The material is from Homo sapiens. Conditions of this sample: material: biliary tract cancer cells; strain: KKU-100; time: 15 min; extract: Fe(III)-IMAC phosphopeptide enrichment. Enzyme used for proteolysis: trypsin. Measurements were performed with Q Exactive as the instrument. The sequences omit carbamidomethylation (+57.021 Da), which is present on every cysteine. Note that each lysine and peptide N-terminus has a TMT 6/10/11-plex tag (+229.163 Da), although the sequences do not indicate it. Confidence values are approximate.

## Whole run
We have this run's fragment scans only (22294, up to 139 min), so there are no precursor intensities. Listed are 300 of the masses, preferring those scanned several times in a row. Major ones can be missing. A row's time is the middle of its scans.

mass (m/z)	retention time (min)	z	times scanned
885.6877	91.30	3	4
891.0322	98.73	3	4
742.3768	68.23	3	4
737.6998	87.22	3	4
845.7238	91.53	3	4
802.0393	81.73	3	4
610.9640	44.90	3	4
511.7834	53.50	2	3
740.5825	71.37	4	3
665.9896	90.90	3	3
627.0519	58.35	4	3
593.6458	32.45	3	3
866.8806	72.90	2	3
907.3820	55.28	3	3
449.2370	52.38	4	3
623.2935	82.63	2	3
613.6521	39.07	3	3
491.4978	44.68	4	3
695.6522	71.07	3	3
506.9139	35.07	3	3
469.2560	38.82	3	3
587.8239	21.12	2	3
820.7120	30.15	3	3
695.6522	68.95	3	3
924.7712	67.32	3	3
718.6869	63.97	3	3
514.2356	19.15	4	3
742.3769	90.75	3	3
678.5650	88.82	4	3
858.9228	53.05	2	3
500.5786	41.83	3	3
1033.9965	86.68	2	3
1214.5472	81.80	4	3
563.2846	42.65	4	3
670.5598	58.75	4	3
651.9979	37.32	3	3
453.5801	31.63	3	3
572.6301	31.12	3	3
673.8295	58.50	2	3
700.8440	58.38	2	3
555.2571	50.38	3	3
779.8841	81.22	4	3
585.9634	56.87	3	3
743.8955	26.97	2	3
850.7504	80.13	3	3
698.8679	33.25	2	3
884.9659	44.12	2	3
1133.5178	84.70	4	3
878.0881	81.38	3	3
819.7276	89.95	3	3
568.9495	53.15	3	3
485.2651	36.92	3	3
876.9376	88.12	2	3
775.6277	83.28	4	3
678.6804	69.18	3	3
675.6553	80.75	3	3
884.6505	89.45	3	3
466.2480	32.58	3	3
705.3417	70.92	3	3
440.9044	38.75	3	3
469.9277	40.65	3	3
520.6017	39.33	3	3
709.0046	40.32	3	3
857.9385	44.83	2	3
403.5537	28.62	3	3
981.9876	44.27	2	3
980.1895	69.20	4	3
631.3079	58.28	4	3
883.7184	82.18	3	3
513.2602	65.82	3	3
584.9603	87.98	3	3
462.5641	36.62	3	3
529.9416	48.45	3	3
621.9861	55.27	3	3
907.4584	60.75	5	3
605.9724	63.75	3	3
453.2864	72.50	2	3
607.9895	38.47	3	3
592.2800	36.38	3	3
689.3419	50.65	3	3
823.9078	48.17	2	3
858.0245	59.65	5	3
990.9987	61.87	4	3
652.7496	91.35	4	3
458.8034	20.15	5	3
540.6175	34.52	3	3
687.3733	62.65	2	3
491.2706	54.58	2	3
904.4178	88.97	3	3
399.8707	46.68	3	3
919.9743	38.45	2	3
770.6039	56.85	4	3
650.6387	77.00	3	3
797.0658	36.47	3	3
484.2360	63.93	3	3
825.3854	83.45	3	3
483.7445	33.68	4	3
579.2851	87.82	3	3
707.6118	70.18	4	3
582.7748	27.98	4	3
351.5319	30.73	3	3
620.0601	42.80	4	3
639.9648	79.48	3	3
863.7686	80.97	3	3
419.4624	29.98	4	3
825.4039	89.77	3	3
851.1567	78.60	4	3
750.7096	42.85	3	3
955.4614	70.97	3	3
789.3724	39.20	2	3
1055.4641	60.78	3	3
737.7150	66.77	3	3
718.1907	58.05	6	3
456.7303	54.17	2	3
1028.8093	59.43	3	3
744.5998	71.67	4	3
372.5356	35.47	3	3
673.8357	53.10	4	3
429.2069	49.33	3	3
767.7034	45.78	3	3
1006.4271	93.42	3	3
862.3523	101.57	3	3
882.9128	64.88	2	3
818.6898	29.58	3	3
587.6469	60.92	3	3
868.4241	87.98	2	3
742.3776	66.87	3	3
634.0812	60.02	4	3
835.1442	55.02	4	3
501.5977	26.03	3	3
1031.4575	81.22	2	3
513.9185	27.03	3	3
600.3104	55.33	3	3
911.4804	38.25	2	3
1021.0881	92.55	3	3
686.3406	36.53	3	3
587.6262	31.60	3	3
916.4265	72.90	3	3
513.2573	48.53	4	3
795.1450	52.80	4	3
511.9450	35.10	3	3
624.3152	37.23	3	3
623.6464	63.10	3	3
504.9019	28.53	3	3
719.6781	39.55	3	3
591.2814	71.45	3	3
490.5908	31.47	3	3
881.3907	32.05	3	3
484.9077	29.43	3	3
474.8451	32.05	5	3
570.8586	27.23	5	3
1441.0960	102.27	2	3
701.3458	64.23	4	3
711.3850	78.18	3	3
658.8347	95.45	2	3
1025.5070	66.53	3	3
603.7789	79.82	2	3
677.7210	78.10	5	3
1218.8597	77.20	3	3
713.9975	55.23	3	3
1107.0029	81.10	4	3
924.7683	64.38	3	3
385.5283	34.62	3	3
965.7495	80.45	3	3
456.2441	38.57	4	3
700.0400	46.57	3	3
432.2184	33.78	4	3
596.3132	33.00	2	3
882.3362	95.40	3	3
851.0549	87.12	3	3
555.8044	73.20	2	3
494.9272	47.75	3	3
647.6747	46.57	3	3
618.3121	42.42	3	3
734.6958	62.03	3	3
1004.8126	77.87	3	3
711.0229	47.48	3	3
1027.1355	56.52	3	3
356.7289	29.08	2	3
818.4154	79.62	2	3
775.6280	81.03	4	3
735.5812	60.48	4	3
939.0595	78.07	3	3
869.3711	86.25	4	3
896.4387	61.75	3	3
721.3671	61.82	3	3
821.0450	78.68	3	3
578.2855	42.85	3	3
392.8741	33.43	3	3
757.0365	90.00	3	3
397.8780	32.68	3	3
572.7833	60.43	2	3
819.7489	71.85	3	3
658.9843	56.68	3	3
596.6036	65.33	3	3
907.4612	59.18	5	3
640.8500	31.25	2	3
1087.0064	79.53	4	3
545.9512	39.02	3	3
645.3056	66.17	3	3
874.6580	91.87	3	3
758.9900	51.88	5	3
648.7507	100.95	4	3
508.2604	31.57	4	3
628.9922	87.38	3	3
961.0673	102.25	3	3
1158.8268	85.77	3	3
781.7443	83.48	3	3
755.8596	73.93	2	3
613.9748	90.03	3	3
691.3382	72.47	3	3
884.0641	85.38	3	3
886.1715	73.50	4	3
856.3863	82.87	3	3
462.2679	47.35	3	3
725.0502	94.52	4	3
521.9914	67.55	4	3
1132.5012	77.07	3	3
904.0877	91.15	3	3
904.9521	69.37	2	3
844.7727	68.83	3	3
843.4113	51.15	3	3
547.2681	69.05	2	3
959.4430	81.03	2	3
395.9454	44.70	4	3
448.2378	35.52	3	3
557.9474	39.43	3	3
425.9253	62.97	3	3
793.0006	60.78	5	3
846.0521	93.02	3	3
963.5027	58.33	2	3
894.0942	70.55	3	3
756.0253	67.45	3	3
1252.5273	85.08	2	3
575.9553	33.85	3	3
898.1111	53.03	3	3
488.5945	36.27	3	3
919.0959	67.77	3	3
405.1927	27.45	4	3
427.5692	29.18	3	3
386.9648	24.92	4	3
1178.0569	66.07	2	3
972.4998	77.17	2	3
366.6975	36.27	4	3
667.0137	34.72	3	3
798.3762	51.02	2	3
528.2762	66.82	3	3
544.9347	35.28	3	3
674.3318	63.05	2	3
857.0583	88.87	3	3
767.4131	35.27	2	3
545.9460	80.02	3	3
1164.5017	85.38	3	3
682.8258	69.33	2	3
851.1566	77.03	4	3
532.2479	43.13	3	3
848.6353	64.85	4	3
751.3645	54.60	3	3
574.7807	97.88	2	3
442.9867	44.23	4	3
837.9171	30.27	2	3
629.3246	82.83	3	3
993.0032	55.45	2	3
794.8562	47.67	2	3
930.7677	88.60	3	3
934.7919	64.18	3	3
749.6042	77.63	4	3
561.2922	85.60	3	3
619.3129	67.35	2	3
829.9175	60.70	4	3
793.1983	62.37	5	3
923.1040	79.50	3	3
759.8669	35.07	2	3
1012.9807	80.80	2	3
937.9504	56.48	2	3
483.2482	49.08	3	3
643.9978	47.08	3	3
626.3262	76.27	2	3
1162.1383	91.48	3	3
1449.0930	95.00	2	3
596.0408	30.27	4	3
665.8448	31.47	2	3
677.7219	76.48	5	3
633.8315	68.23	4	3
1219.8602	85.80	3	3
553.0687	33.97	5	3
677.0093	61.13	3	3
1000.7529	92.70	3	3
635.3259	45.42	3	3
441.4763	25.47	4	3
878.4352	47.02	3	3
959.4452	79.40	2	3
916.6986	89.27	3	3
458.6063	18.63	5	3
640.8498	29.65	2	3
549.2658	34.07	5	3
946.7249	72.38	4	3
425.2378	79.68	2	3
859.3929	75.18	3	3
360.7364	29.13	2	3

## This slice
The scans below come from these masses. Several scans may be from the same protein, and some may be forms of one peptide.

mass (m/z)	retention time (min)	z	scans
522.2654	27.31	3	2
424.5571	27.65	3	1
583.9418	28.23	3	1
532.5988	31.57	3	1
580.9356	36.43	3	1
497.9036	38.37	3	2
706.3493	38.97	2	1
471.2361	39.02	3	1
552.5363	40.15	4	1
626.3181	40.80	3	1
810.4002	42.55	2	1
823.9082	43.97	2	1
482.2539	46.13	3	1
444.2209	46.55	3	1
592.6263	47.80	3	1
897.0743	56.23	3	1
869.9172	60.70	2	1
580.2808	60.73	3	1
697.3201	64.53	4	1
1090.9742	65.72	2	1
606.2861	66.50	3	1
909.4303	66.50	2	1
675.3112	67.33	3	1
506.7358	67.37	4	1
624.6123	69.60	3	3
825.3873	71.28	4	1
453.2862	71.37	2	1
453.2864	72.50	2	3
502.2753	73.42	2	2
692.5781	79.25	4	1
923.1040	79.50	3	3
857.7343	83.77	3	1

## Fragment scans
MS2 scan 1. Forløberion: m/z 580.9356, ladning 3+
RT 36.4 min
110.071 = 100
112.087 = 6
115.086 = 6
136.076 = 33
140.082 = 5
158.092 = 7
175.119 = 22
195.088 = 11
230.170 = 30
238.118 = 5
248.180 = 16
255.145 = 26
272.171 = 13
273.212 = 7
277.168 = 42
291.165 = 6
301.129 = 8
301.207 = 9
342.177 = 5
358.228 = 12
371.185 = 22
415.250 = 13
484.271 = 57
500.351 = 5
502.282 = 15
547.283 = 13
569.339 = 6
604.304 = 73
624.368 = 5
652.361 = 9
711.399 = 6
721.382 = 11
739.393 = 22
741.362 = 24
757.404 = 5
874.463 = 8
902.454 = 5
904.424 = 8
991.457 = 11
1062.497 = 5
ID: AGGS[Phospho]PASYHGSTSPR
Posterior probability: 99%
Close rivals: nothing close
From: Isoform 2 of Epsin-2 (EPN2, O95208-2) (or a close relative)
Peak labels:
y1: 175.119
y2: 272.171
y5: 547.283
y6: 604.304
y7: 741.362
y7++: 371.185
y8: 904.424
y9: 991.457
y10: 1062.497
b1: 301.207
b2: 358.228
b3: 415.250
y1-NH3: 158.092
y2-NH3: 255.145
y3-NH3: 342.177
b4-H3PO4: 484.271
b6-H3PO4: 652.361
b7-H3PO4: 739.393
b8-H3PO4: 902.454
a1: 273.212
int(HG): 195.088
int(YH): 301.129
Imm-H: 110.071
Imm-R-NH3: 112.087
Imm-Y: 136.076
cleaved tag: 230.170

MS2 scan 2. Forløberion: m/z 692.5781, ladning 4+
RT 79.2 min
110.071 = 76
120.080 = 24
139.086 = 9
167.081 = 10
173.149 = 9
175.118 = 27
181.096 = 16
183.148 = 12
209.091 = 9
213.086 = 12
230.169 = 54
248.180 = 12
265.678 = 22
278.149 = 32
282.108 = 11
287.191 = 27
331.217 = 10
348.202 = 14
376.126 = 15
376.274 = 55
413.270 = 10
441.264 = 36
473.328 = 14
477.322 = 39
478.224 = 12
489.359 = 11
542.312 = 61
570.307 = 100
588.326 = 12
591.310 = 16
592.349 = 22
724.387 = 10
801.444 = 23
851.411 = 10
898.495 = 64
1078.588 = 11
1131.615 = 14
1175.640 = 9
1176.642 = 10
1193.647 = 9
ID: GPGEPDS[Phospho]PTPLHPPT[Phospho]PPILSTDR
Posterior probability: 50%
Close rivals: GPGEPDS[Phospho]PT[Phospho]PLHPPTPPILSTDR (confidence 35%); GPGEPDSPT[Phospho]PLHPPT[Phospho]PPILSTDR (confidence 10%)
From: Histone-lysine N-methyltransferase 2A (KMT2A, Q03164)
Peak labels, assuming the first:
y1: 175.118
y4: 478.224
y5: 591.310
y7: 801.444
y8: 898.495
b1: 287.191
b3: 441.264
b4: 570.307
y10-H3PO4: 1078.588
y11-H3PO4: 1175.640
y11-H3PO4++: 588.326
b7-H3PO4: 851.411
a3: 413.270
a4: 542.312
int(PD): 213.086
int(PLH): 348.202
int(PPT[Phospho]): 376.126
Imm-H: 110.071
cleaved tag: 230.169
y11-H3PO4 M+1: 1176.642

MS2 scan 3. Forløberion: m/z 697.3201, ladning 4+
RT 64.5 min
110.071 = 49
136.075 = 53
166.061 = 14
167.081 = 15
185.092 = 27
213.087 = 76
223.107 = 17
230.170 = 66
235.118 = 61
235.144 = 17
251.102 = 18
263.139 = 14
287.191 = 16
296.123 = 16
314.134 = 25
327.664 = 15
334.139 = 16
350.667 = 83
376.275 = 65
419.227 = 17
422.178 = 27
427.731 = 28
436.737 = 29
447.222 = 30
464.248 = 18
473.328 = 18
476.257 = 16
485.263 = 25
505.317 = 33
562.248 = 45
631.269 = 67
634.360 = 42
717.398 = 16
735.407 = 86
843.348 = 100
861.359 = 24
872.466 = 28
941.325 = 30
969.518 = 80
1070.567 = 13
ID: GCDS[Phospho]PDPDTSYVLTPHTEEK
Posterior probability: 99%
Close rivals: nothing close
From: Myocyte-specific enhancer factor 2A (MEF2A, Q02078)
Peak labels:
y1: 376.275
y2: 505.317
y3: 634.360
y4: 735.407
y5: 872.466
y5++: 436.737
y6: 969.518
y6++: 485.263
y7: 1070.567
b1: 287.191
b2: 447.222
b3: 562.248
b6: 941.325
y4-H2O: 717.398
y5-H2O++: 427.731
y6-H2O++: 476.257
b4-H3PO4: 631.269
b6-H3PO4: 843.348
a2: 419.227
int(PD-CO): 185.092
int(PD): 213.087
int(SY-CO): 223.107
int(PH): 235.118
int(YV-CO): 235.144
int(SY): 251.102
int(YV): 263.139
int(PDT-H2O): 296.123
int(PDT): 314.134
Imm-H: 110.071
Imm-Y: 136.075
cleaved tag: 230.170

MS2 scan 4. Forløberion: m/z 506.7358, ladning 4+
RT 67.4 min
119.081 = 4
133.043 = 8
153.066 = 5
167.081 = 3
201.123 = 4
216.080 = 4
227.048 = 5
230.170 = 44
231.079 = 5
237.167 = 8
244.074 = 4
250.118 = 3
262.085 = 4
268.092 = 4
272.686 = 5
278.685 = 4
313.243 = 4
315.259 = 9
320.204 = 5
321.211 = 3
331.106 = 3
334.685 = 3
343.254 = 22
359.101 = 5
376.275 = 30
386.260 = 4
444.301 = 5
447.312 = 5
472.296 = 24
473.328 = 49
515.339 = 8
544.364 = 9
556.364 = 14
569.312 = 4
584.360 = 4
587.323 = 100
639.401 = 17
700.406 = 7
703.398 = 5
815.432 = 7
ID: LEDLDTCM[Oxidation]M[Oxidation]T[Phospho]PK
Posterior probability: 99%
Close rivals: nothing close
From: F-actin-uncapping protein LRRC16A (CARMIL1, Q5VZK9)
Peak labels:
y1: 376.275
y2: 473.328
y2++: 237.167
b1: 343.254
b2: 472.296
b3: 587.323
b4: 700.406
b5: 815.432
y3-H3PO4: 556.364
y3-H3PO4++: 278.685
y4-H3PO4: 703.398
b3-H2O: 569.312
a1: 315.259
a2: 444.301
int(TC-H2O): 244.074
int(TC): 262.085
Imm-C(cam): 133.043
cleaved tag: 230.170

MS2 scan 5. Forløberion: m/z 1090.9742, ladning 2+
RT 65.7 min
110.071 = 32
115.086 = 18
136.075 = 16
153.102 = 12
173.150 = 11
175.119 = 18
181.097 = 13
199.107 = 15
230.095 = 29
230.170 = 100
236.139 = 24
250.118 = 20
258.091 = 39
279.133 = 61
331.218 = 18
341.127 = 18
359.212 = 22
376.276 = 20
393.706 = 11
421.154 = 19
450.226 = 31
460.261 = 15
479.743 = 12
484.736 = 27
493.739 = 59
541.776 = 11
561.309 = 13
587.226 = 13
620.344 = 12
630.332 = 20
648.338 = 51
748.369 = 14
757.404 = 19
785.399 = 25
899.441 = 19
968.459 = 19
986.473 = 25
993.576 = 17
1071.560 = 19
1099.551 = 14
ID: ETTSHNSLTT[Phospho]PCYTPY
Posterior probability: 70%
Close rivals: ETTSHNSLTTPCYT[Phospho]PY (confidence 15%); ETTSHNSLT[Phospho]TPCYTPY (confidence 10%)
From: MAP kinase-activated protein kinase 2 (MAPKAPK2, P49137)
Peak labels, assuming the first:
y2: 279.133
b1: 359.212
b2: 460.261
b3: 561.309
b4: 648.338
b5: 785.399
b6: 899.441
b7: 986.473
b8: 1099.551
b4-H2O: 630.332
b7-H2O: 968.459
a1: 331.218
a4: 620.344
a5: 757.404
a8: 1071.560
int(PCY): 421.154
Imm-H: 110.071
Imm-Y: 136.075
cleaved tag: 230.170

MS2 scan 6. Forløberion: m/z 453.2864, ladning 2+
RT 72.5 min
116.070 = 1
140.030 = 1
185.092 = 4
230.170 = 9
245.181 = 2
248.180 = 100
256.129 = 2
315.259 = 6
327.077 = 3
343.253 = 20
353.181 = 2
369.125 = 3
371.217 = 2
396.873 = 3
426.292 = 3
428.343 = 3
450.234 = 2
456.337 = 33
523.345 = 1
ID: LLPPAS[Dehydrated]P
Posterior probability: 30%
Close rivals: LIPPAS[Dehydrated]P (confidence 30%); ILPPAS[Dehydrated]P (confidence 30%)
From: Telomere length regulation protein TEL2 homolog (TELO2, Q9Y4R8) (or a close relative)
Peak labels, assuming the first:
y1: 116.070
y2: 185.092
y3: 256.129
y4: 353.181
y5: 450.234
b1: 343.253
b2: 456.337
a1: 315.259
a2: 428.343
cleaved tag: 230.170

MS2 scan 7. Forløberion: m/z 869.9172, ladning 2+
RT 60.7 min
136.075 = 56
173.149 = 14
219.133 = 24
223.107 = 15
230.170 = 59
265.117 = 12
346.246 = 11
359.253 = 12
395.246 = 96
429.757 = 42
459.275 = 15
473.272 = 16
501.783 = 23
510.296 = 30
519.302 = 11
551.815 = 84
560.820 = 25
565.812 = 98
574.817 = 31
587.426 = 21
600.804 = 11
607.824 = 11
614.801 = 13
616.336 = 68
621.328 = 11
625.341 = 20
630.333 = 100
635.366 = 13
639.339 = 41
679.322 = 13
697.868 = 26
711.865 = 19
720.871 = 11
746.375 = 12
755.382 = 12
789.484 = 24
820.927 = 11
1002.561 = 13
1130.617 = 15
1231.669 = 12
ID: KSDS[Phospho]SGQEYSL
Posterior probability: 85%
Close rivals: KSDSS[Phospho]GQEYSL (confidence 10%)
From: BTB/POZ domain-containing protein KCTD3 (KCTD3, Q9Y597)
Peak labels, assuming the first:
y2: 219.133
b1: 587.426
b3: 789.484
b7++: 614.801
b8++: 679.322
b5-H3PO4++: 473.272
b6-H3PO4: 1002.561
b6-H3PO4++: 501.783
b7-H3PO4: 1130.617
b7-H3PO4++: 565.812
b8-H3PO4++: 630.333
b9-H3PO4++: 711.865
b10-H3PO4++: 755.382
prec-H3PO4++: 820.927
Imm-Y: 136.075
cleaved tag: 230.170

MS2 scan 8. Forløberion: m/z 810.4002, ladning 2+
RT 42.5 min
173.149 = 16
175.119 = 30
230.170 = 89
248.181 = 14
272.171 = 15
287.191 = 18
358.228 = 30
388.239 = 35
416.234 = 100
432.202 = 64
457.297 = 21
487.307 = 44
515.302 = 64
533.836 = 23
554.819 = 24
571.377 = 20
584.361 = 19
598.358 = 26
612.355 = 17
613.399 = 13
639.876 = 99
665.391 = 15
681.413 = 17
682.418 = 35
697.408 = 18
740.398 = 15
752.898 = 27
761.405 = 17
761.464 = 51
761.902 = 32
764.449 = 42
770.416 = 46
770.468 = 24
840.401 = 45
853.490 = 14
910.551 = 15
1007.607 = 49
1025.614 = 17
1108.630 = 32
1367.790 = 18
ID: GAVRS[Phospho]PPVDCPR
Posterior probability: 99%
Close rivals: nothing close
From: F-actin-uncapping protein LRRC16A (CARMIL1, Q5VZK9)
Peak labels:
y1: 175.119
y2: 272.171
y3: 432.202
y7: 840.401
b1: 287.191
b2: 358.228
b3: 457.297
b4: 613.399
b5-H3PO4: 682.418
prec-H3PO4++: 761.405
cleaved tag: 230.170

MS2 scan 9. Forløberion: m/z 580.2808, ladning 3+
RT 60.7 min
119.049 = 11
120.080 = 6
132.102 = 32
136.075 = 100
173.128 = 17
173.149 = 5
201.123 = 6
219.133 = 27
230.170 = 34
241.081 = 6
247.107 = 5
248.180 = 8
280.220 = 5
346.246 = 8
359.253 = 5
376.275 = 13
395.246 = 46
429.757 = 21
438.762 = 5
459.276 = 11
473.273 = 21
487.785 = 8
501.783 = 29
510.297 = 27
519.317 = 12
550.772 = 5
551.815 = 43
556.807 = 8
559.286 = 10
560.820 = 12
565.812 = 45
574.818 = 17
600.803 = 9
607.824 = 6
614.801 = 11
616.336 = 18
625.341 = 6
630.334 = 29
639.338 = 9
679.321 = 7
The same neutral mass as scan 7, at another charge and at about the same time. Shared peaks include that scan's b7++, b8++ and y2.
ID: KSDS[Phospho]SGQEYSL
Posterior probability: 65%
Close rivals: KSDSS[Phospho]GQEYSL (confidence 35%)
From: BTB/POZ domain-containing protein KCTD3 (KCTD3, Q9Y597)
Peak labels, assuming the first:
y1: 132.102
y2: 219.133
b3++: 395.246
b6++: 550.772
b7++: 614.801
b8++: 679.321
y2-H2O: 201.123
b4-H3PO4++: 429.757
b5-H3PO4++: 473.273
b6-H3PO4++: 501.783
b7-H3PO4++: 565.812
b8-H3PO4++: 630.334
Imm-Y: 136.075
cleaved tag: 230.170

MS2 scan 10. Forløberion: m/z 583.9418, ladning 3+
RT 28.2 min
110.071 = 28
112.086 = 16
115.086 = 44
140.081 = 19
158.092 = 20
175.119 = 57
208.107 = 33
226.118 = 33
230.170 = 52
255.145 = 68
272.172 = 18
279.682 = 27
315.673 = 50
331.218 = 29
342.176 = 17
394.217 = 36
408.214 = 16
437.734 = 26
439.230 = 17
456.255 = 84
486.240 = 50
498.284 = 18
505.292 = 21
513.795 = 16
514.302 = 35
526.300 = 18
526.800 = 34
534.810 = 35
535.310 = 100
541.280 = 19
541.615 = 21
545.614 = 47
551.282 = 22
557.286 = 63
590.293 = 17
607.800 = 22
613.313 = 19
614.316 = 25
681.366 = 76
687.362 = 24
ID: ERDGQSS[Phospho]PQPSPR
Posterior probability: 90%
Close rivals: ERDGQS[Phospho]SPQPSPR (confidence 5%)
From: F-actin-uncapping protein LRRC16A (CARMIL1, Q5VZK9)
Peak labels, assuming the first:
y1: 175.119
y2: 272.172
y4: 456.255
y6: 681.366
b3++: 315.673
b4: 687.362
b5++: 408.214
y1-NH3: 158.092
y2-NH3: 255.145
y3-NH3: 342.176
y4-NH3: 439.230
b2-NH3: 498.284
b3-NH3: 613.313
b7-H3PO4++: 486.240
a1: 331.218
prec-H3PO4+++: 551.282
int(PQ): 226.118
Imm-R-NH3: 112.086
cleaved tag: 230.170

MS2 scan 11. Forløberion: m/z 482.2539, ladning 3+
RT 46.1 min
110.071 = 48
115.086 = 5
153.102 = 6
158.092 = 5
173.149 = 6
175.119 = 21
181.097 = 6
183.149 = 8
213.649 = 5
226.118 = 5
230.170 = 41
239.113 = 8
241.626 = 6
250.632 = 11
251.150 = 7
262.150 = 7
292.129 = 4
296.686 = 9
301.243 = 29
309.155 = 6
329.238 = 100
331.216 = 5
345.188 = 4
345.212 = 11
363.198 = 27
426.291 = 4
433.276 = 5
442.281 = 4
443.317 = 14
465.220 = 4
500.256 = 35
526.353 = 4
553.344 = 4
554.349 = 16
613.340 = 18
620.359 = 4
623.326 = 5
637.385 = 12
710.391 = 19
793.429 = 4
ID: VPQT[Phospho]PLHTSR
Posterior probability: 99%
Close rivals: nothing close
From: MAP kinase-activated protein kinase 2 (MAPKAPK2, P49137)
Peak labels:
y1: 175.119
y2: 262.150
y3: 363.198
y4: 500.256
y4++: 250.632
y5: 613.340
y6: 710.391
b1: 329.238
b2: 426.291
b3: 554.349
y1-NH3: 158.092
y3-H2O: 345.188
y4-H2O++: 241.626
y7-H3PO4: 793.429
b4-H3PO4: 637.385
a1: 301.243
a3: 526.353
int(PQ): 226.118
int(HT): 239.113
int(LH): 251.150
Imm-H: 110.071
cleaved tag: 230.170

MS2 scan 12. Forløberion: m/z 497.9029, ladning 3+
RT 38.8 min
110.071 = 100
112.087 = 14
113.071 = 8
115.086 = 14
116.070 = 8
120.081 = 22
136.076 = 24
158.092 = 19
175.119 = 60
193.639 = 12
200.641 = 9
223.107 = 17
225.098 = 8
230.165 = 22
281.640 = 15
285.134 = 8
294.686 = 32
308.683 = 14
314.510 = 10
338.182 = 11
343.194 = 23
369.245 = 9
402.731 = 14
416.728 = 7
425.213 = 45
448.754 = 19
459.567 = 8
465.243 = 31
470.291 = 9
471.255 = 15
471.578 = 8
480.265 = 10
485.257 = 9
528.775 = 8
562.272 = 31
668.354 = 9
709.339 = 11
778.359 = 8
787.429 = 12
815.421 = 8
ID: RTES[Phospho]FHSYR
Posterior probability: 98%
Close rivals: nothing close
From: BTB/POZ domain-containing protein KCTD3 (KCTD3, Q9Y597)
Peak labels:
y1: 175.119
y2: 338.182
y3: 425.213
y4: 562.272
y4++: 281.640
y5: 709.339
b1++: 193.639
b3++: 308.683
y1-NH3: 158.092
y6-H3PO4: 778.359
b2-NH3: 470.291
b4-H3PO4++: 343.194
b5-H3PO4++: 416.728
b6-H3PO4++: 485.257
b7-H3PO4++: 528.775
prec-H3PO4+++: 465.243
int(HS): 225.098
int(FH): 285.134
Imm-H: 110.071
Imm-R-NH3: 112.087
Imm-F: 120.081
Imm-Y: 136.076

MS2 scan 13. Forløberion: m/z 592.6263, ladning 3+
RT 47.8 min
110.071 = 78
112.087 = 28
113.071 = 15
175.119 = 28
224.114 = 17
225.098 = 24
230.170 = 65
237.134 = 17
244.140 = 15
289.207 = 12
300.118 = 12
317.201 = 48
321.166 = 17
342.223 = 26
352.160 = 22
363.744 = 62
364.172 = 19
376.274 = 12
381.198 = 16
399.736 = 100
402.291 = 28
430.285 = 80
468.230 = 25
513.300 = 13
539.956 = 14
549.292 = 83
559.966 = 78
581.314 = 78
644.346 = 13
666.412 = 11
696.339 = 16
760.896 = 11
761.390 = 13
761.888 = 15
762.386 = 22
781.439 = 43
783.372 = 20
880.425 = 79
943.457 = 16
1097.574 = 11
ID: SIPRDPSDLSHS[Phospho]R
Posterior probability: 98%
Close rivals: nothing close
From: Endonuclease/exonuclease/phosphatase family domain-containing protein 1 (EEPD1, Q7L9B9)
Peak labels:
y1: 175.119
b1: 317.201
b2: 430.285
b4++: 342.223
b5++: 399.736
b8: 1097.574
b8++: 549.292
y2-H3PO4: 244.140
y3-H3PO4: 381.198
y4-H3PO4: 468.230
y5-H3PO4: 581.314
y6-H3PO4: 696.339
y7-H3PO4: 783.372
y8-H3PO4: 880.425
b4-NH3: 666.412
b5-NH3: 781.439
a1: 289.207
a2: 402.291
prec-H3PO4+++: 559.966
int(SH): 225.098
int(DPS): 300.118
Imm-H: 110.071
Imm-R-NH3: 112.087
cleaved tag: 230.170

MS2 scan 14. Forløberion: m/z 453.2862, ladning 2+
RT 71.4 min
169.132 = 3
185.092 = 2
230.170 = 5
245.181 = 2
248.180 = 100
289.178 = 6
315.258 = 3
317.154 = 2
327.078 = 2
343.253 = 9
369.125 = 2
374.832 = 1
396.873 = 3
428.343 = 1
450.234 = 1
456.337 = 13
ID: LLPPAS[Dehydrated]P
Posterior probability: 30%
Close rivals: LIPPAS[Dehydrated]P (confidence 30%); ILPPAS[Dehydrated]P (confidence 30%)
From: Telomere length regulation protein TEL2 homolog (TELO2, Q9Y4R8) (or a close relative)
Peak labels, assuming the first:
y2: 185.092
y5: 450.234
b1: 343.253
b2: 456.337
a1: 315.258
a2: 428.343
cleaved tag: 230.170

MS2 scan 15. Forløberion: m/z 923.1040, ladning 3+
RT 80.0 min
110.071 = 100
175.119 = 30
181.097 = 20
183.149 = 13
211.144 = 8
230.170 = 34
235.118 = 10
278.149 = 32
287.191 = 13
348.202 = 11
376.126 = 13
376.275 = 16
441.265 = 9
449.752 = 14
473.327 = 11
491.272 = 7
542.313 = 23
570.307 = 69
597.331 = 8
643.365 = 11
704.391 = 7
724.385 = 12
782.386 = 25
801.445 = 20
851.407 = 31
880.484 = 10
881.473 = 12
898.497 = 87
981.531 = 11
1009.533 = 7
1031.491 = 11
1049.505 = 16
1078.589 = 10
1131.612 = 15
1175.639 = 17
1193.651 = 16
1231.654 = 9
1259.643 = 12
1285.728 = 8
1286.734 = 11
ID: GPGEPDS[Phospho]PTPLHPPT[Phospho]PPILSTDR
Posterior probability: 80%
Close rivals: GPGEPDSPT[Phospho]PLHPPT[Phospho]PPILSTDR (confidence 20%)
From: Histone-lysine N-methyltransferase 2A (KMT2A, Q03164)
Peak labels, assuming the first:
y1: 175.119
y6: 704.391
y7: 801.445
y8: 898.497
y8++: 449.752
b1: 287.191
b3: 441.265
b4: 570.307
b6: 782.386
y8-H2O: 880.484
y8-NH3: 881.473
y9-H3PO4: 981.531
y9-H3PO4++: 491.272
y10-H3PO4: 1078.589
y11-H3PO4: 1175.639
b7-H3PO4: 851.407
b9-H3PO4: 1049.505
b11-H3PO4: 1259.643
a4: 542.313
int(PL-CO): 183.149
int(PL): 211.144
int(HP): 235.118
int(PLH): 348.202
int(PPT[Phospho]): 376.126
Imm-H: 110.071
cleaved tag: 230.170

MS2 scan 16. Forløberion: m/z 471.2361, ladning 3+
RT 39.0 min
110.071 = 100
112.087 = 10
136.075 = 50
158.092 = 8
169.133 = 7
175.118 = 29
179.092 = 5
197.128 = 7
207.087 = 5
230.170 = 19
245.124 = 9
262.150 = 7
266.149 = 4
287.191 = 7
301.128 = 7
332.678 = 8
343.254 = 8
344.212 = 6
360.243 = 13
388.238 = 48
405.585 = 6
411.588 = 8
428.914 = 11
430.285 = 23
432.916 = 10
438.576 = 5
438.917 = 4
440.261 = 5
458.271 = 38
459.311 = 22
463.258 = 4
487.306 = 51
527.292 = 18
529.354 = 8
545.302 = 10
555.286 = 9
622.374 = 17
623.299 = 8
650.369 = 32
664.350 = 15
ID: GTVYHS[Phospho]PVSR
Posterior probability: 99%
Close rivals: nothing close
From: Protein regulator of cytokinesis 1 (PRC1, O43663)
Peak labels:
y1: 175.118
y2: 262.150
y4: 458.271
b1: 287.191
b2: 388.238
b3: 487.306
b4: 650.369
y1-NH3: 158.092
y2-NH3: 245.124
y4-H2O: 440.261
y5-H3PO4: 527.292
y6-H3PO4: 664.350
y6-H3PO4++: 332.678
a2: 360.243
a3: 459.311
a4: 622.374
prec-H3PO4+++: 438.576
int(PV-CO): 169.133
int(PV): 197.128
int(YH): 301.128
Imm-H: 110.071
Imm-R-NH3: 112.087
Imm-Y: 136.075
cleaved tag: 230.170

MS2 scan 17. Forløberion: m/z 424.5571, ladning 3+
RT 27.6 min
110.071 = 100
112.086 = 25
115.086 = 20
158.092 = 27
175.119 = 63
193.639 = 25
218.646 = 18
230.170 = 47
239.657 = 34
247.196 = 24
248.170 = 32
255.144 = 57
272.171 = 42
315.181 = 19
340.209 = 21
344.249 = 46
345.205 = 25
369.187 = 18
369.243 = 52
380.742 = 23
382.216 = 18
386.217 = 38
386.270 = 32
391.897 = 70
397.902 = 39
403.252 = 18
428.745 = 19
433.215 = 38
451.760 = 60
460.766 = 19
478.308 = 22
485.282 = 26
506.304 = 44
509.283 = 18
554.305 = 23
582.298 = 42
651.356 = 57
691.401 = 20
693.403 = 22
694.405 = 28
ID: RHPS[Phospho]VNPR
Posterior probability: 99%
Close rivals: nothing close
From: Fibroblast growth factor 2 (FGF2, P09038)
Peak labels:
y1: 175.119
y2: 272.171
y3: 386.217
y4: 485.282
b1: 386.270
b1++: 193.639
y1-NH3: 158.092
y2-NH3: 255.144
y3-NH3: 369.187
y5-H3PO4: 554.305
y6-H3PO4: 651.356
b2-NH3: 506.304
b4-H3PO4++: 345.205
b6-H3PO4++: 451.760
prec-H3PO4+++: 391.897
Imm-H: 110.071
Imm-R-NH3: 112.086
cleaved tag: 230.170

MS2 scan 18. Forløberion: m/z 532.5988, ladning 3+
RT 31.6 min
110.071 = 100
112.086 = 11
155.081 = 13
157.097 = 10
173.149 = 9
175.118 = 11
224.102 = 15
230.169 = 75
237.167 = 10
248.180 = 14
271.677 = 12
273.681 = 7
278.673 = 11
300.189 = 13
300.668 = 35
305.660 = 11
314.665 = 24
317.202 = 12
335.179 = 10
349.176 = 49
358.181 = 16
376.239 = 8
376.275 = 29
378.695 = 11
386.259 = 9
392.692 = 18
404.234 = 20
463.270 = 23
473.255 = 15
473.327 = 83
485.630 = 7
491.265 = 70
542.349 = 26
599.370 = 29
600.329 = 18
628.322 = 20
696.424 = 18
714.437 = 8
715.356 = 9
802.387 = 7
ID: SSSHSSPGS[Phospho]PK
Posterior probability: 98%
Close rivals: nothing close
From: Zinc finger CCHC domain-containing protein 8 (ZCCHC8, Q6NZY4)
Peak labels:
y1: 376.275
y2: 473.327
y2++: 237.167
y4++: 349.176
b1: 317.202
b2: 404.234
b3: 491.265
b4: 628.322
b4++: 314.665
b5: 715.356
b5++: 358.181
b6: 802.387
y3-H3PO4: 542.349
y3-H3PO4++: 271.677
y4-H3PO4: 599.370
y4-H3PO4++: 300.189
y5-H3PO4: 696.424
b3-H2O: 473.255
b4-H2O++: 305.660
b6-H2O++: 392.692
a2: 376.239
a3: 463.270
a4: 600.329
int(PG): 155.081
Imm-H: 110.071
cleaved tag: 230.169

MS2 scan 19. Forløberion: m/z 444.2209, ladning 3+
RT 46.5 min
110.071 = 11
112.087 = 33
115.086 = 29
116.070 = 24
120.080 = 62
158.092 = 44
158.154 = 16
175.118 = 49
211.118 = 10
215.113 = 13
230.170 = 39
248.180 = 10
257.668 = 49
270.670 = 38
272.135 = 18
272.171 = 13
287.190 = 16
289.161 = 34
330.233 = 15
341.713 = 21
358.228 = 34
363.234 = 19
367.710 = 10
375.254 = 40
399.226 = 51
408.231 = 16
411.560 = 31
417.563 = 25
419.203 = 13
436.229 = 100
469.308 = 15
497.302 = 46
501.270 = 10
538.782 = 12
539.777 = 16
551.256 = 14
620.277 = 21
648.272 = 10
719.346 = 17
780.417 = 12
ID: GARVS[Phospho]DFGGR
Posterior probability: 99%
Close rivals: nothing close
From: Replication protein A 70 kDa DNA-binding subunit (RPA1, P27694)
Peak labels:
y1: 175.118
y3: 289.161
y4: 436.229
y5: 551.256
b1: 287.190
b2: 358.228
b3++: 257.668
y1-NH3: 158.092
y2-NH3: 215.113
y3-NH3: 272.135
y4-NH3: 419.203
y6-H3PO4: 620.277
y7-H3PO4: 719.346
b3-NH3: 497.302
b5-H3PO4++: 341.713
b6-H3PO4++: 399.226
b8-H3PO4++: 501.270
a2: 330.233
prec-H3PO4+++: 411.560
Imm-R-NH3: 112.087
Imm-F: 120.080
cleaved tag: 230.170

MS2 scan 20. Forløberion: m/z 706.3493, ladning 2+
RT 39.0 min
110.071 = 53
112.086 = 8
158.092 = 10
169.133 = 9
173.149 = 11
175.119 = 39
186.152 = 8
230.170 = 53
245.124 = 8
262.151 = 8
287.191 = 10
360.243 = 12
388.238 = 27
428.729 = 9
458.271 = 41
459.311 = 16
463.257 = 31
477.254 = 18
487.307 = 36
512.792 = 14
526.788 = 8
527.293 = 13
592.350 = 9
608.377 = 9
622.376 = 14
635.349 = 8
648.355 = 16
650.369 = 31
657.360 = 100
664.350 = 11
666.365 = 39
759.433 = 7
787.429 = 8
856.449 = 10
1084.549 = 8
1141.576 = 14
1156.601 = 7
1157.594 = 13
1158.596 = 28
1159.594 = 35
The same neutral mass as scan 16, at another charge and at about the same time. Shared peaks include scan 16's b1, b2, b3, b4, y1, y2 and y4.
ID: GTVYHS[Phospho]PVSR
Posterior probability: 99%
Close rivals: nothing close
From: Protein regulator of cytokinesis 1 (PRC1, O43663)
Peak labels:
y1: 175.119
y2: 262.151
y4: 458.271
b1: 287.191
b2: 388.238
b3: 487.307
b4: 650.369
b5: 787.429
y1-NH3: 158.092
y2-NH3: 245.124
y5-H3PO4: 527.293
y6-H3PO4: 664.350
b6-H3PO4: 856.449
b6-H3PO4++: 428.729
b7-H3PO4++: 477.254
b8-H3PO4++: 526.788
a2: 360.243
a3: 459.311
a4: 622.376
a5: 759.433
prec-H3PO4++: 657.360
Imm-H: 110.071
Imm-R-NH3: 112.086
cleaved tag: 230.170

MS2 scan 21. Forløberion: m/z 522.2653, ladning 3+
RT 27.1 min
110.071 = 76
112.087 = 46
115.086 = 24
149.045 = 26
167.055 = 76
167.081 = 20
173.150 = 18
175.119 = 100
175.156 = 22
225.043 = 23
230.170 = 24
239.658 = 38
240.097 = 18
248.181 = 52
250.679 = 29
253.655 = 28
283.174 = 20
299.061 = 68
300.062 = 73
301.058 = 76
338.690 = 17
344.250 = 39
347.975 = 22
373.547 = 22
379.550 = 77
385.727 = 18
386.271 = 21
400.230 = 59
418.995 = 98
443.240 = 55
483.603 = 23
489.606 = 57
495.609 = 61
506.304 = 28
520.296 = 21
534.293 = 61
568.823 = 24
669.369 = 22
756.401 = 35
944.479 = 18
ID: RHSTSSLS[Phospho]PQR
Posterior probability: 99%
Close rivals: nothing close
From: Histone-lysine N-methyltransferase 2A (KMT2A, Q03164)
Peak labels:
y1: 175.119
y3: 400.230
b1: 386.271
b6++: 443.240
y6-H3PO4: 669.369
y7-H3PO4: 756.401
y9-H3PO4: 944.479
b2-NH3: 506.304
b2-NH3++: 253.655
b8-H3PO4++: 534.293
prec-H3PO4+++: 489.606
Imm-H: 110.071
Imm-R-NH3: 112.087
cleaved tag: 230.170

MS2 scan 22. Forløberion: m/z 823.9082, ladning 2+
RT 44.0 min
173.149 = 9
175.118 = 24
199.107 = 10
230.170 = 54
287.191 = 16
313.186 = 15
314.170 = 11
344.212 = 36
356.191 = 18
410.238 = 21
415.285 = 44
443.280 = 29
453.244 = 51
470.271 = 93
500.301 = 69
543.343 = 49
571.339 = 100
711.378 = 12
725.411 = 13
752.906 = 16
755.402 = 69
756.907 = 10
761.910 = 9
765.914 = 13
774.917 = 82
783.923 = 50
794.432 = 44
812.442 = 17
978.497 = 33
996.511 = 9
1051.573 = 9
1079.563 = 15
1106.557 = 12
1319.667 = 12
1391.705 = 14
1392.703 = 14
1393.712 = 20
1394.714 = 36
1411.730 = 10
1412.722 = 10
ID: GGVGAPGS[Phospho]PSTPPTR
Posterior probability: 75%
Close rivals: GGVGAPGSPST[Phospho]PPTR (confidence 15%); GGVGAPGSPS[Phospho]TPPTR (confidence 5%)
From: Protein phosphatase 1H (PPM1H, Q9ULR3)
Peak labels, assuming the first:
y1: 175.118
y4: 470.271
y7: 755.402
b1: 287.191
b2: 344.212
b3: 443.280
b4: 500.301
b5: 571.339
b7: 725.411
y3-NH3: 356.191
y4-NH3: 453.244
y10-H3PO4: 978.497
y12-H3PO4: 1106.557
b8-H3PO4: 794.432
b11-H3PO4: 1079.563
a3: 415.285
a5: 543.343
prec-H3PO4++: 774.917
int(TP): 199.107
cleaved tag: 230.170

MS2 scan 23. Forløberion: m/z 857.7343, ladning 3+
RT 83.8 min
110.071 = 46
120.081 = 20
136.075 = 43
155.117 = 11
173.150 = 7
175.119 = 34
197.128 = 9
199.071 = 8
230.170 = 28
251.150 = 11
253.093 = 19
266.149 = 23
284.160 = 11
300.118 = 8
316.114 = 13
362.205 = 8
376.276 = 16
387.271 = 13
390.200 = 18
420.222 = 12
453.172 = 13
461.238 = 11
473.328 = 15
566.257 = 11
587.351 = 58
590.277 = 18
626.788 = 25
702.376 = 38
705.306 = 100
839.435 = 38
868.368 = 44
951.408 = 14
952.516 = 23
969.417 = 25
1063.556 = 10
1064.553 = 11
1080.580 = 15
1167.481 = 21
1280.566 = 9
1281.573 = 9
ID: CAEDYTES[Phospho]LLQLHDAEIVR
Posterior probability: 98%
Close rivals: nothing close
From: Protein regulator of cytokinesis 1 (PRC1, O43663)
Peak labels:
y1: 175.119
y3: 387.271
y5: 587.351
y6: 702.376
y7: 839.435
y7++: 420.222
y8: 952.516
y9: 1080.580
b1: 390.200
b2: 461.238
b3: 590.277
b4: 705.306
b5: 868.368
b6: 969.417
y9-NH3: 1063.556
b6-H2O: 951.408
b8-H3PO4: 1167.481
b9-H3PO4: 1280.566
a1: 362.205
int(LH): 251.150
int(HD): 253.093
int(AED): 316.114
int(HDAE): 453.172
Imm-H: 110.071
Imm-Y: 136.075
cleaved tag: 230.170
y9-NH3 M+1: 1064.553
b9-H3PO4 M+1: 1281.573

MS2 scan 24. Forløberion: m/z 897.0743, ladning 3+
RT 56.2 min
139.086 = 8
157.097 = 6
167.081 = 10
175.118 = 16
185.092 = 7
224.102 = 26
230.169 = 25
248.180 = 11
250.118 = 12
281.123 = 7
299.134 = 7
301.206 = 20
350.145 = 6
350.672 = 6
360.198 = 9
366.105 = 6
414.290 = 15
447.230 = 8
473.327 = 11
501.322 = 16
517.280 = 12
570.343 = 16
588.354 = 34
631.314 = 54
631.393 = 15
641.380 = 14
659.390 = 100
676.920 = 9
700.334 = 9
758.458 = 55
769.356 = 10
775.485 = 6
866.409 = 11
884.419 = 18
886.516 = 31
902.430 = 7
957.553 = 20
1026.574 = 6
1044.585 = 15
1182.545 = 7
ID: ALSSAVQASPTS[Phospho]PGGSPSS[Phospho]PSSGQR
Posterior probability: 60%
Close rivals: ALSSAVQASPTS[Phospho]PGGS[Phospho]PSSPSSGQR (confidence 15%); ALSSAVQASPT[Phospho]SPGGSPSS[Phospho]PSSGQR (confidence 10%)
From: Histone-lysine N-methyltransferase 2A (KMT2A, Q03164)
Peak labels, assuming the first:
y1: 175.118
y3: 360.198
y4: 447.230
y6: 631.314
b1: 301.206
b2: 414.290
b3: 501.322
b4: 588.354
b5: 659.390
b6: 758.458
b7: 886.516
b8: 957.553
b9: 1044.585
y7-H3PO4: 700.334
y7-H3PO4++: 350.672
y9-H3PO4: 884.419
y13-H3PO4: 1182.545
b4-H2O: 570.343
b5-H2O: 641.380
b9-H2O: 1026.574
a3: 473.327
a5: 631.393
int(SP-CO): 157.097
int(SP-H2O): 167.081
int(SP): 185.092
int(PGGS): 299.134
int(PTS[Phospho]): 366.105
cleaved tag: 230.169

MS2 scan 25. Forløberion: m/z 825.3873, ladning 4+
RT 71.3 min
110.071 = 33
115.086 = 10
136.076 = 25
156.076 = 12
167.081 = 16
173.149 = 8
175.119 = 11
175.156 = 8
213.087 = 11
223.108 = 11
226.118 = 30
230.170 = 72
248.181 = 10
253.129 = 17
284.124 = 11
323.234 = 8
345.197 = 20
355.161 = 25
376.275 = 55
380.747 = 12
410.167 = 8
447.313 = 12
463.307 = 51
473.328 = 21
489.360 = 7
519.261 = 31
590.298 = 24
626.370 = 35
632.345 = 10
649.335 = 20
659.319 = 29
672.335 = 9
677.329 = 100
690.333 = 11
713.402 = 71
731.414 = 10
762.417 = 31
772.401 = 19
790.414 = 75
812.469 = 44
ID: SSDASIPQESQGVS[Phospho]PTGS[Phospho]PDAVVSYSK
Posterior probability: 50%
Close rivals: SSDASIPQES[Phospho]QGVSPTGS[Phospho]PDAVVSYSK (confidence 20%); SSDASIPQES[Phospho]QGVS[Phospho]PTGSPDAVVSYSK (confidence 10%); SSDASIPQESQGVSPT[Phospho]GS[Phospho]PDAVVSYSK (confidence 5%)
From: Melanoma-associated antigen B6 (MAGEB6, Q8N7X4)
Peak labels, assuming the first:
y1: 376.275
y2: 463.307
y3: 626.370
y4: 713.402
y5: 812.469
b3: 519.261
b4: 590.298
b5: 677.329
b6: 790.414
y10-H3PO4++: 632.345
b5-H2O: 659.319
b6-H2O: 772.401
a5: 649.335
a6: 762.417
int(PD): 213.087
int(PQ): 226.118
int(PDA): 284.124
int(PQE): 355.161
Imm-Y: 136.076
cleaved tag: 230.170

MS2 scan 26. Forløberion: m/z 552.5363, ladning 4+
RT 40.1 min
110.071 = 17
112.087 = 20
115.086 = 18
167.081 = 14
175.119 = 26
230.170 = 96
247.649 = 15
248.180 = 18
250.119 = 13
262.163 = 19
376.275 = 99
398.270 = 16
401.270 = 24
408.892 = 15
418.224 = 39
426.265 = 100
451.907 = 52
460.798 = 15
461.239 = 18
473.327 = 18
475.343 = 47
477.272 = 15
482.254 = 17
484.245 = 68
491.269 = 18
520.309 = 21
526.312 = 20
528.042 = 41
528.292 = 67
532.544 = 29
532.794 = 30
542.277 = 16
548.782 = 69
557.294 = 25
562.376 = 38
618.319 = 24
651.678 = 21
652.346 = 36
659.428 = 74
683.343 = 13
ID: GRPPNTEDRES[Phospho]PSVK
Posterior probability: 98%
Close rivals: nothing close
From: Myocyte-specific enhancer factor 2A (MEF2A, Q02078)
Peak labels:
y1: 376.275
y2: 475.343
y3: 562.376
y4: 659.428
b7++: 491.269
b8++: 548.782
b9+++: 418.224
b10+++: 461.239
b2-NH3: 426.265
b3-NH3++: 262.163
b9-NH3++: 618.319
prec-H3PO4++++: 528.042
Imm-R-NH3: 112.087
cleaved tag: 230.170
prec-H3PO4++++ M+1: 528.292

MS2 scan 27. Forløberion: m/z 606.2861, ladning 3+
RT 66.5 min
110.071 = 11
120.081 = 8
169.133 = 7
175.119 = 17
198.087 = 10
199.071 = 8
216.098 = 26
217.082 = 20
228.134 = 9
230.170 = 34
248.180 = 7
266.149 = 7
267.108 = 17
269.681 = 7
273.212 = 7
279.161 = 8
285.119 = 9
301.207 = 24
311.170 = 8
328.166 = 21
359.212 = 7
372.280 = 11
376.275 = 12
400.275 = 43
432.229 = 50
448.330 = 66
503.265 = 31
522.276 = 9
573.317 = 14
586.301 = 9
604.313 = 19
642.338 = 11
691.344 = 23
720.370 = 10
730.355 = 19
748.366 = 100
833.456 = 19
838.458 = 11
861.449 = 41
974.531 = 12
ID: SDATSGILNS[Phospho]TNIQS
Posterior probability: 55%
Close rivals: SDATSGILNST[Phospho]NIQS (confidence 35%)
From: Protein regulator of cytokinesis 1 (PRC1, O43663)
Peak labels, assuming the first:
b2: 432.229
b3: 503.265
b4: 604.313
b5: 691.344
b6: 748.366
b7: 861.449
b8: 974.531
y2-H2O: 216.098
y2-NH3: 217.082
b4-H2O: 586.301
b6-H2O: 730.355
a6: 720.370
a7: 833.456
int(LN): 228.134
cleaved tag: 230.170

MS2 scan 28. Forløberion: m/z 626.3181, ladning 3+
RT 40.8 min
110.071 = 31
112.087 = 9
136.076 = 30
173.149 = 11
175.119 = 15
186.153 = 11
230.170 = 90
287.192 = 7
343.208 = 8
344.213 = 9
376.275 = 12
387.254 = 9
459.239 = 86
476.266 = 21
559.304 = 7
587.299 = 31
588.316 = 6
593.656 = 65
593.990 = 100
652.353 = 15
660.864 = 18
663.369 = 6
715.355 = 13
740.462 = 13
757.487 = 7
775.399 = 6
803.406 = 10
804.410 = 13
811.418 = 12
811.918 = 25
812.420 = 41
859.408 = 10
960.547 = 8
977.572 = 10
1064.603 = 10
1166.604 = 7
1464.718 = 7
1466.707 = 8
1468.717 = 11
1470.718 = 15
ID: GGDQQSGYGKVS[Phospho]R
Posterior probability: 99%
Close rivals: nothing close
From: a variant or close relative of Heterogeneous nuclear ribonucleoprotein D0 (HNRNPD, Q14103)
Peak labels:
y1: 175.119
b1: 287.192
b2: 344.213
b3: 459.239
b4: 587.299
b5: 715.355
b7: 859.408
y3-H3PO4: 343.208
y5-H3PO4: 757.487
y7-H3PO4: 977.572
y8-H3PO4: 1064.603
y10-H3PO4++: 660.864
a4: 559.304
prec-H3PO4+++: 593.656
Imm-R-NH3: 112.087
Imm-Y: 136.076
cleaved tag: 230.170
prec-H3PO4+++ M+1: 593.990

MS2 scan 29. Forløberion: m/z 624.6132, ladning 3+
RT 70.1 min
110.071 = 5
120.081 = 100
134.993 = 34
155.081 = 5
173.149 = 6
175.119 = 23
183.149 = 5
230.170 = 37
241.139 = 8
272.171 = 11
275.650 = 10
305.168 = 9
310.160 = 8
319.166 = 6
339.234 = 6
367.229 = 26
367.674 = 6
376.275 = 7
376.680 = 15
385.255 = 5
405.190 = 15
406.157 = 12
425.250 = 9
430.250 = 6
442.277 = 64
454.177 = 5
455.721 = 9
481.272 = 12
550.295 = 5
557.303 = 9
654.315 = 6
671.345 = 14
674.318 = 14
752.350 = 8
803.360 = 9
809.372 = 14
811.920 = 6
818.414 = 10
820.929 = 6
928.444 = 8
ID: HNSS[Phospho]DGFFNN[Deamidated]GPLR
Posterior probability: 90%
Close rivals: nothing close
From: Vasculin-like protein 1 (GPBP1L1, Q9HC44)
Peak labels:
y1: 175.119
y3: 385.255
y4: 442.277
y5: 557.303
y6: 671.345
y7: 818.414
b1: 367.229
b2: 481.272
b2++: 241.139
b6++: 454.177
y4-NH3: 425.250
y6-NH3: 654.315
b3-H2O: 550.295
b3-H2O++: 275.650
b4-H3PO4++: 319.166
b5-H3PO4: 752.350
b5-H3PO4++: 376.680
b6-H3PO4: 809.372
b6-H3PO4++: 405.190
a1: 339.234
int(GP): 155.081
Imm-H: 110.071
Imm-F: 120.081
cleaved tag: 230.170

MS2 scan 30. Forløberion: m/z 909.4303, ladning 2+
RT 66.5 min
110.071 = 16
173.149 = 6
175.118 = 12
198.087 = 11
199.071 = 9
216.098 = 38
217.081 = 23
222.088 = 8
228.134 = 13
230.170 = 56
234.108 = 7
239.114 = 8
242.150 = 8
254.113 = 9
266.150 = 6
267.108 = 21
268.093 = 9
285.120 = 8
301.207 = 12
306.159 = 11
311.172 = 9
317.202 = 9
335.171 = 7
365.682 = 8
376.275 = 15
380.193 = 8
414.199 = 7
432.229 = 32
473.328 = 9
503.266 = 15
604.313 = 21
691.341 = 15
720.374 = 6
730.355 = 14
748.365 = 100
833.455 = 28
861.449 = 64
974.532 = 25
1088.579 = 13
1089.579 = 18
ID: SDATSGILNS[Phospho]TNIQS picked at isotope +1
Posterior probability: 50%
Close rivals: SDATSGILNST[Phospho]NIQS picked at isotope +1 (confidence 45%)
From: Protein regulator of cytokinesis 1 (PRC1, O43663)
Peak labels, assuming the first:
y2: 234.108
b1: 317.202
b2: 432.229
b3: 503.266
b4: 604.313
b5: 691.341
b6: 748.365
b7: 861.449
b8: 974.532
b9: 1088.579
y2-H2O: 216.098
y2-NH3: 217.081
b6-H2O: 730.355
a6: 720.374
a7: 833.455
int(LN): 228.134
int(IQ): 242.150
cleaved tag: 230.170
b9 M+1: 1089.579

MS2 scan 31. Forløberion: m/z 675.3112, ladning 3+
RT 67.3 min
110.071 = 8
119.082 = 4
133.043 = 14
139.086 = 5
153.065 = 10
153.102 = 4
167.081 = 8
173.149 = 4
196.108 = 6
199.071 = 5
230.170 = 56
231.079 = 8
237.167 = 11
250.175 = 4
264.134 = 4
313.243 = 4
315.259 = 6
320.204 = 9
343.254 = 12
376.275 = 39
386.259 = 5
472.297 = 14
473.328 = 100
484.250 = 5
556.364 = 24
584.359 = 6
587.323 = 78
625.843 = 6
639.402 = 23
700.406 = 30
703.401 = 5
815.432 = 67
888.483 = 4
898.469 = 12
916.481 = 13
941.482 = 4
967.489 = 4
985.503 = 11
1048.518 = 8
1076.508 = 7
The same neutral mass as scan 4, at another charge and at about the same time. The peaks in common include that scan's b1, b2, b3, b4, b5, y1, y2 and y2++.
ID: LEDLDTCM[Oxidation]M[Oxidation]T[Phospho]PK
Posterior probability: 99%
Close rivals: nothing close
From: F-actin-uncapping protein LRRC16A (CARMIL1, Q5VZK9)
Peak labels:
y1: 376.275
y2: 473.328
y2++: 237.167
b1: 343.254
b2: 472.297
b3: 587.323
b4: 700.406
b5: 815.432
b6: 916.481
b7: 1076.508
y3-H3PO4: 556.364
y4-H3PO4: 703.401
b6-H2O: 898.469
a1: 315.259
a6: 888.483
a7: 1048.518
Imm-C(cam): 133.043
cleaved tag: 230.170

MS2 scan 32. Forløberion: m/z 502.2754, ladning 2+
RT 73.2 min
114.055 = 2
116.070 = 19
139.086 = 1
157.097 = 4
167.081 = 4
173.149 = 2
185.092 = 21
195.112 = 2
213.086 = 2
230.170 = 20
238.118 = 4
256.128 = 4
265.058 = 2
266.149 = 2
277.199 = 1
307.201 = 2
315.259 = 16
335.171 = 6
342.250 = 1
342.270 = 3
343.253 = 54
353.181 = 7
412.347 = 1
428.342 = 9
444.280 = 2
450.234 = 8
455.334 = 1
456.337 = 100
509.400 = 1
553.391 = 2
ID: LLPPAS[Phospho]P
Posterior probability: 45%
Close rivals: ILPPAS[Phospho]P (confidence 45%); LIPPAS[Phospho]P (confidence 10%)
From: Telomere length regulation protein TEL2 homolog (TELO2, Q9Y4R8) (or a close relative)
Peak labels, assuming the first:
y1: 116.070
b1: 343.253
b2: 456.337
b3: 553.391
y2-H3PO4: 185.092
y2-H2O: 265.058
y3-H3PO4: 256.128
y4-H3PO4: 353.181
y5-H3PO4: 450.234
a1: 315.259
a2: 428.342
int(PP): 195.112
int(PPA): 266.149
cleaved tag: 230.170

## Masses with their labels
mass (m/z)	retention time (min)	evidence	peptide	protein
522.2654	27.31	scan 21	RHSTSSLS[Phospho]PQR	KMT2A
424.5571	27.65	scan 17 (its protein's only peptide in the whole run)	RHPS[Phospho]VNPR	FGF2 (rests on one peptide)
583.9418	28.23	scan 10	ERDGQSS[Phospho]PQPSPR (site uncertain)	CARMIL1
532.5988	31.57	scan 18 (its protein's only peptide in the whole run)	SSSHSSPGS[Phospho]PK	ZCCHC8 (rests on one peptide)
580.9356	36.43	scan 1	AGGS[Phospho]PASYHGSTSPR	EPN2 (or a close relative)
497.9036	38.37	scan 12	RTES[Phospho]FHSYR	KCTD3
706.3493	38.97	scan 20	GTVYHS[Phospho]PVSR	PRC1
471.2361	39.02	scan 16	GTVYHS[Phospho]PVSR	PRC1
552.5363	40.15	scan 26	GRPPNTEDRES[Phospho]PSVK	MEF2A
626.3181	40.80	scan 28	GGDQQSGYGKVS[Phospho]R	a variant or close relative of HNRNPD
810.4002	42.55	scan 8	GAVRS[Phospho]PPVDCPR	CARMIL1
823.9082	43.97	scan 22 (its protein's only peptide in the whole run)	GGVGAPGS[Phospho]PSTPPTR (site uncertain)	PPM1H (rests on one peptide)
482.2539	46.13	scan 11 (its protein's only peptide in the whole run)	VPQT[Phospho]PLHTSR	MAPKAPK2 (rests on one peptide)
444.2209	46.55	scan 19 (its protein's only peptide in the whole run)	GARVS[Phospho]DFGGR	RPA1 (rests on one peptide)
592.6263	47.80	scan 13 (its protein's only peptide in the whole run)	SIPRDPSDLSHS[Phospho]R	EEPD1 (rests on one peptide)
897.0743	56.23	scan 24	ALSSAVQASPTS[Phospho]PGGSPSS[Phospho]PSSGQR (site uncertain)	KMT2A
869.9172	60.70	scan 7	KSDS[Phospho]SGQEYSL (site uncertain)	KCTD3
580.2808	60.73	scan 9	KSDS[Phospho]SGQEYSL (site uncertain)	KCTD3
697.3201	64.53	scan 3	GCDS[Phospho]PDPDTSYVLTPHTEEK	MEF2A
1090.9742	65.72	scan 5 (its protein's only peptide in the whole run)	ETTSHNSLTT[Phospho]PCYTPY (site uncertain)	MAPKAPK2 (rests on one peptide)
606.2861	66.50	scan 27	SDATSGILNS[Phospho]TNIQS (site uncertain)	PRC1
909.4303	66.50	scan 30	SDATSGILNS[Phospho]TNIQS picked at isotope +1 (site uncertain)	PRC1
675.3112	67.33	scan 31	LEDLDTCM[Oxidation]M[Oxidation]T[Phospho]PK	CARMIL1
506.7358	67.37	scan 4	LEDLDTCM[Oxidation]M[Oxidation]T[Phospho]PK	CARMIL1
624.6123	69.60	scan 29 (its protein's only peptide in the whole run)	HNSS[Phospho]DGFFNN[Deamidated]GPLR	GPBP1L1 (rests on one peptide)
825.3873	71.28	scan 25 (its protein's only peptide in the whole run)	SSDASIPQESQGVS[Phospho]PTGS[Phospho]PDAVVSYSK (site uncertain)	MAGEB6 (rests on one peptide)
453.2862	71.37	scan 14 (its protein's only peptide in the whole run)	LLPPAS[Dehydrated]P (I or L uncertain)	TELO2 (or a close relative) (rests on one peptide)
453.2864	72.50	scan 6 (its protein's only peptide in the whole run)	LLPPAS[Dehydrated]P (I or L uncertain)	TELO2 (or a close relative) (rests on one peptide)
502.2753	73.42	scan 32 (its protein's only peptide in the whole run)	LLPPAS[Phospho]P (I or L uncertain)	TELO2 (or a close relative) (rests on one peptide)
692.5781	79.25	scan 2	GPGEPDS[Phospho]PTPLHPPT[Phospho]PPILSTDR (site uncertain)	KMT2A
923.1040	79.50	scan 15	GPGEPDS[Phospho]PTPLHPPT[Phospho]PPILSTDR (site uncertain)	KMT2A
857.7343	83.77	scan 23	CAEDYTES[Phospho]LLQLHDAEIVR	PRC1

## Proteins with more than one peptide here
- Scans 2, 15, 21 and 24: 3 peptides of Histone-lysine N-methyltransferase 2A (KMT2A, Q03164). These scans cover residues 1831-1853, 2194-2204 and 3500-3524 of its 3969 residues.
- Scans 3 and 26: 2 peptides of Myocyte-specific enhancer factor 2A (MEF2A, Q02078). These scans cover residues 95-114 and 484-498 of its 507 residues.
- Scans 4, 8, 10 and 31: 3 peptides of F-actin-uncapping protein LRRC16A (CARMIL1, Q5VZK9). These scans cover residues 907-918, 1097-1108 and 1309-1321 of its 1371 residues.
- Scans 5 and 11: 2 peptides of MAP kinase-activated protein kinase 2 (MAPKAPK2, P49137). These scans cover residues 213-228 and 331-340 of its 400 residues.
- Scans 7, 9 and 12: 2 peptides of BTB/POZ domain-containing protein KCTD3 (KCTD3, Q9Y597). These scans cover residues 661-669 and 805-815 of its 815 residues.
- Scans 16, 20, 23, 27 and 30: 3 peptides of Protein regulator of cytokinesis 1 (PRC1, O43663). These scans cover residues 322-340, 508-517 and 606-620 of its 620 residues.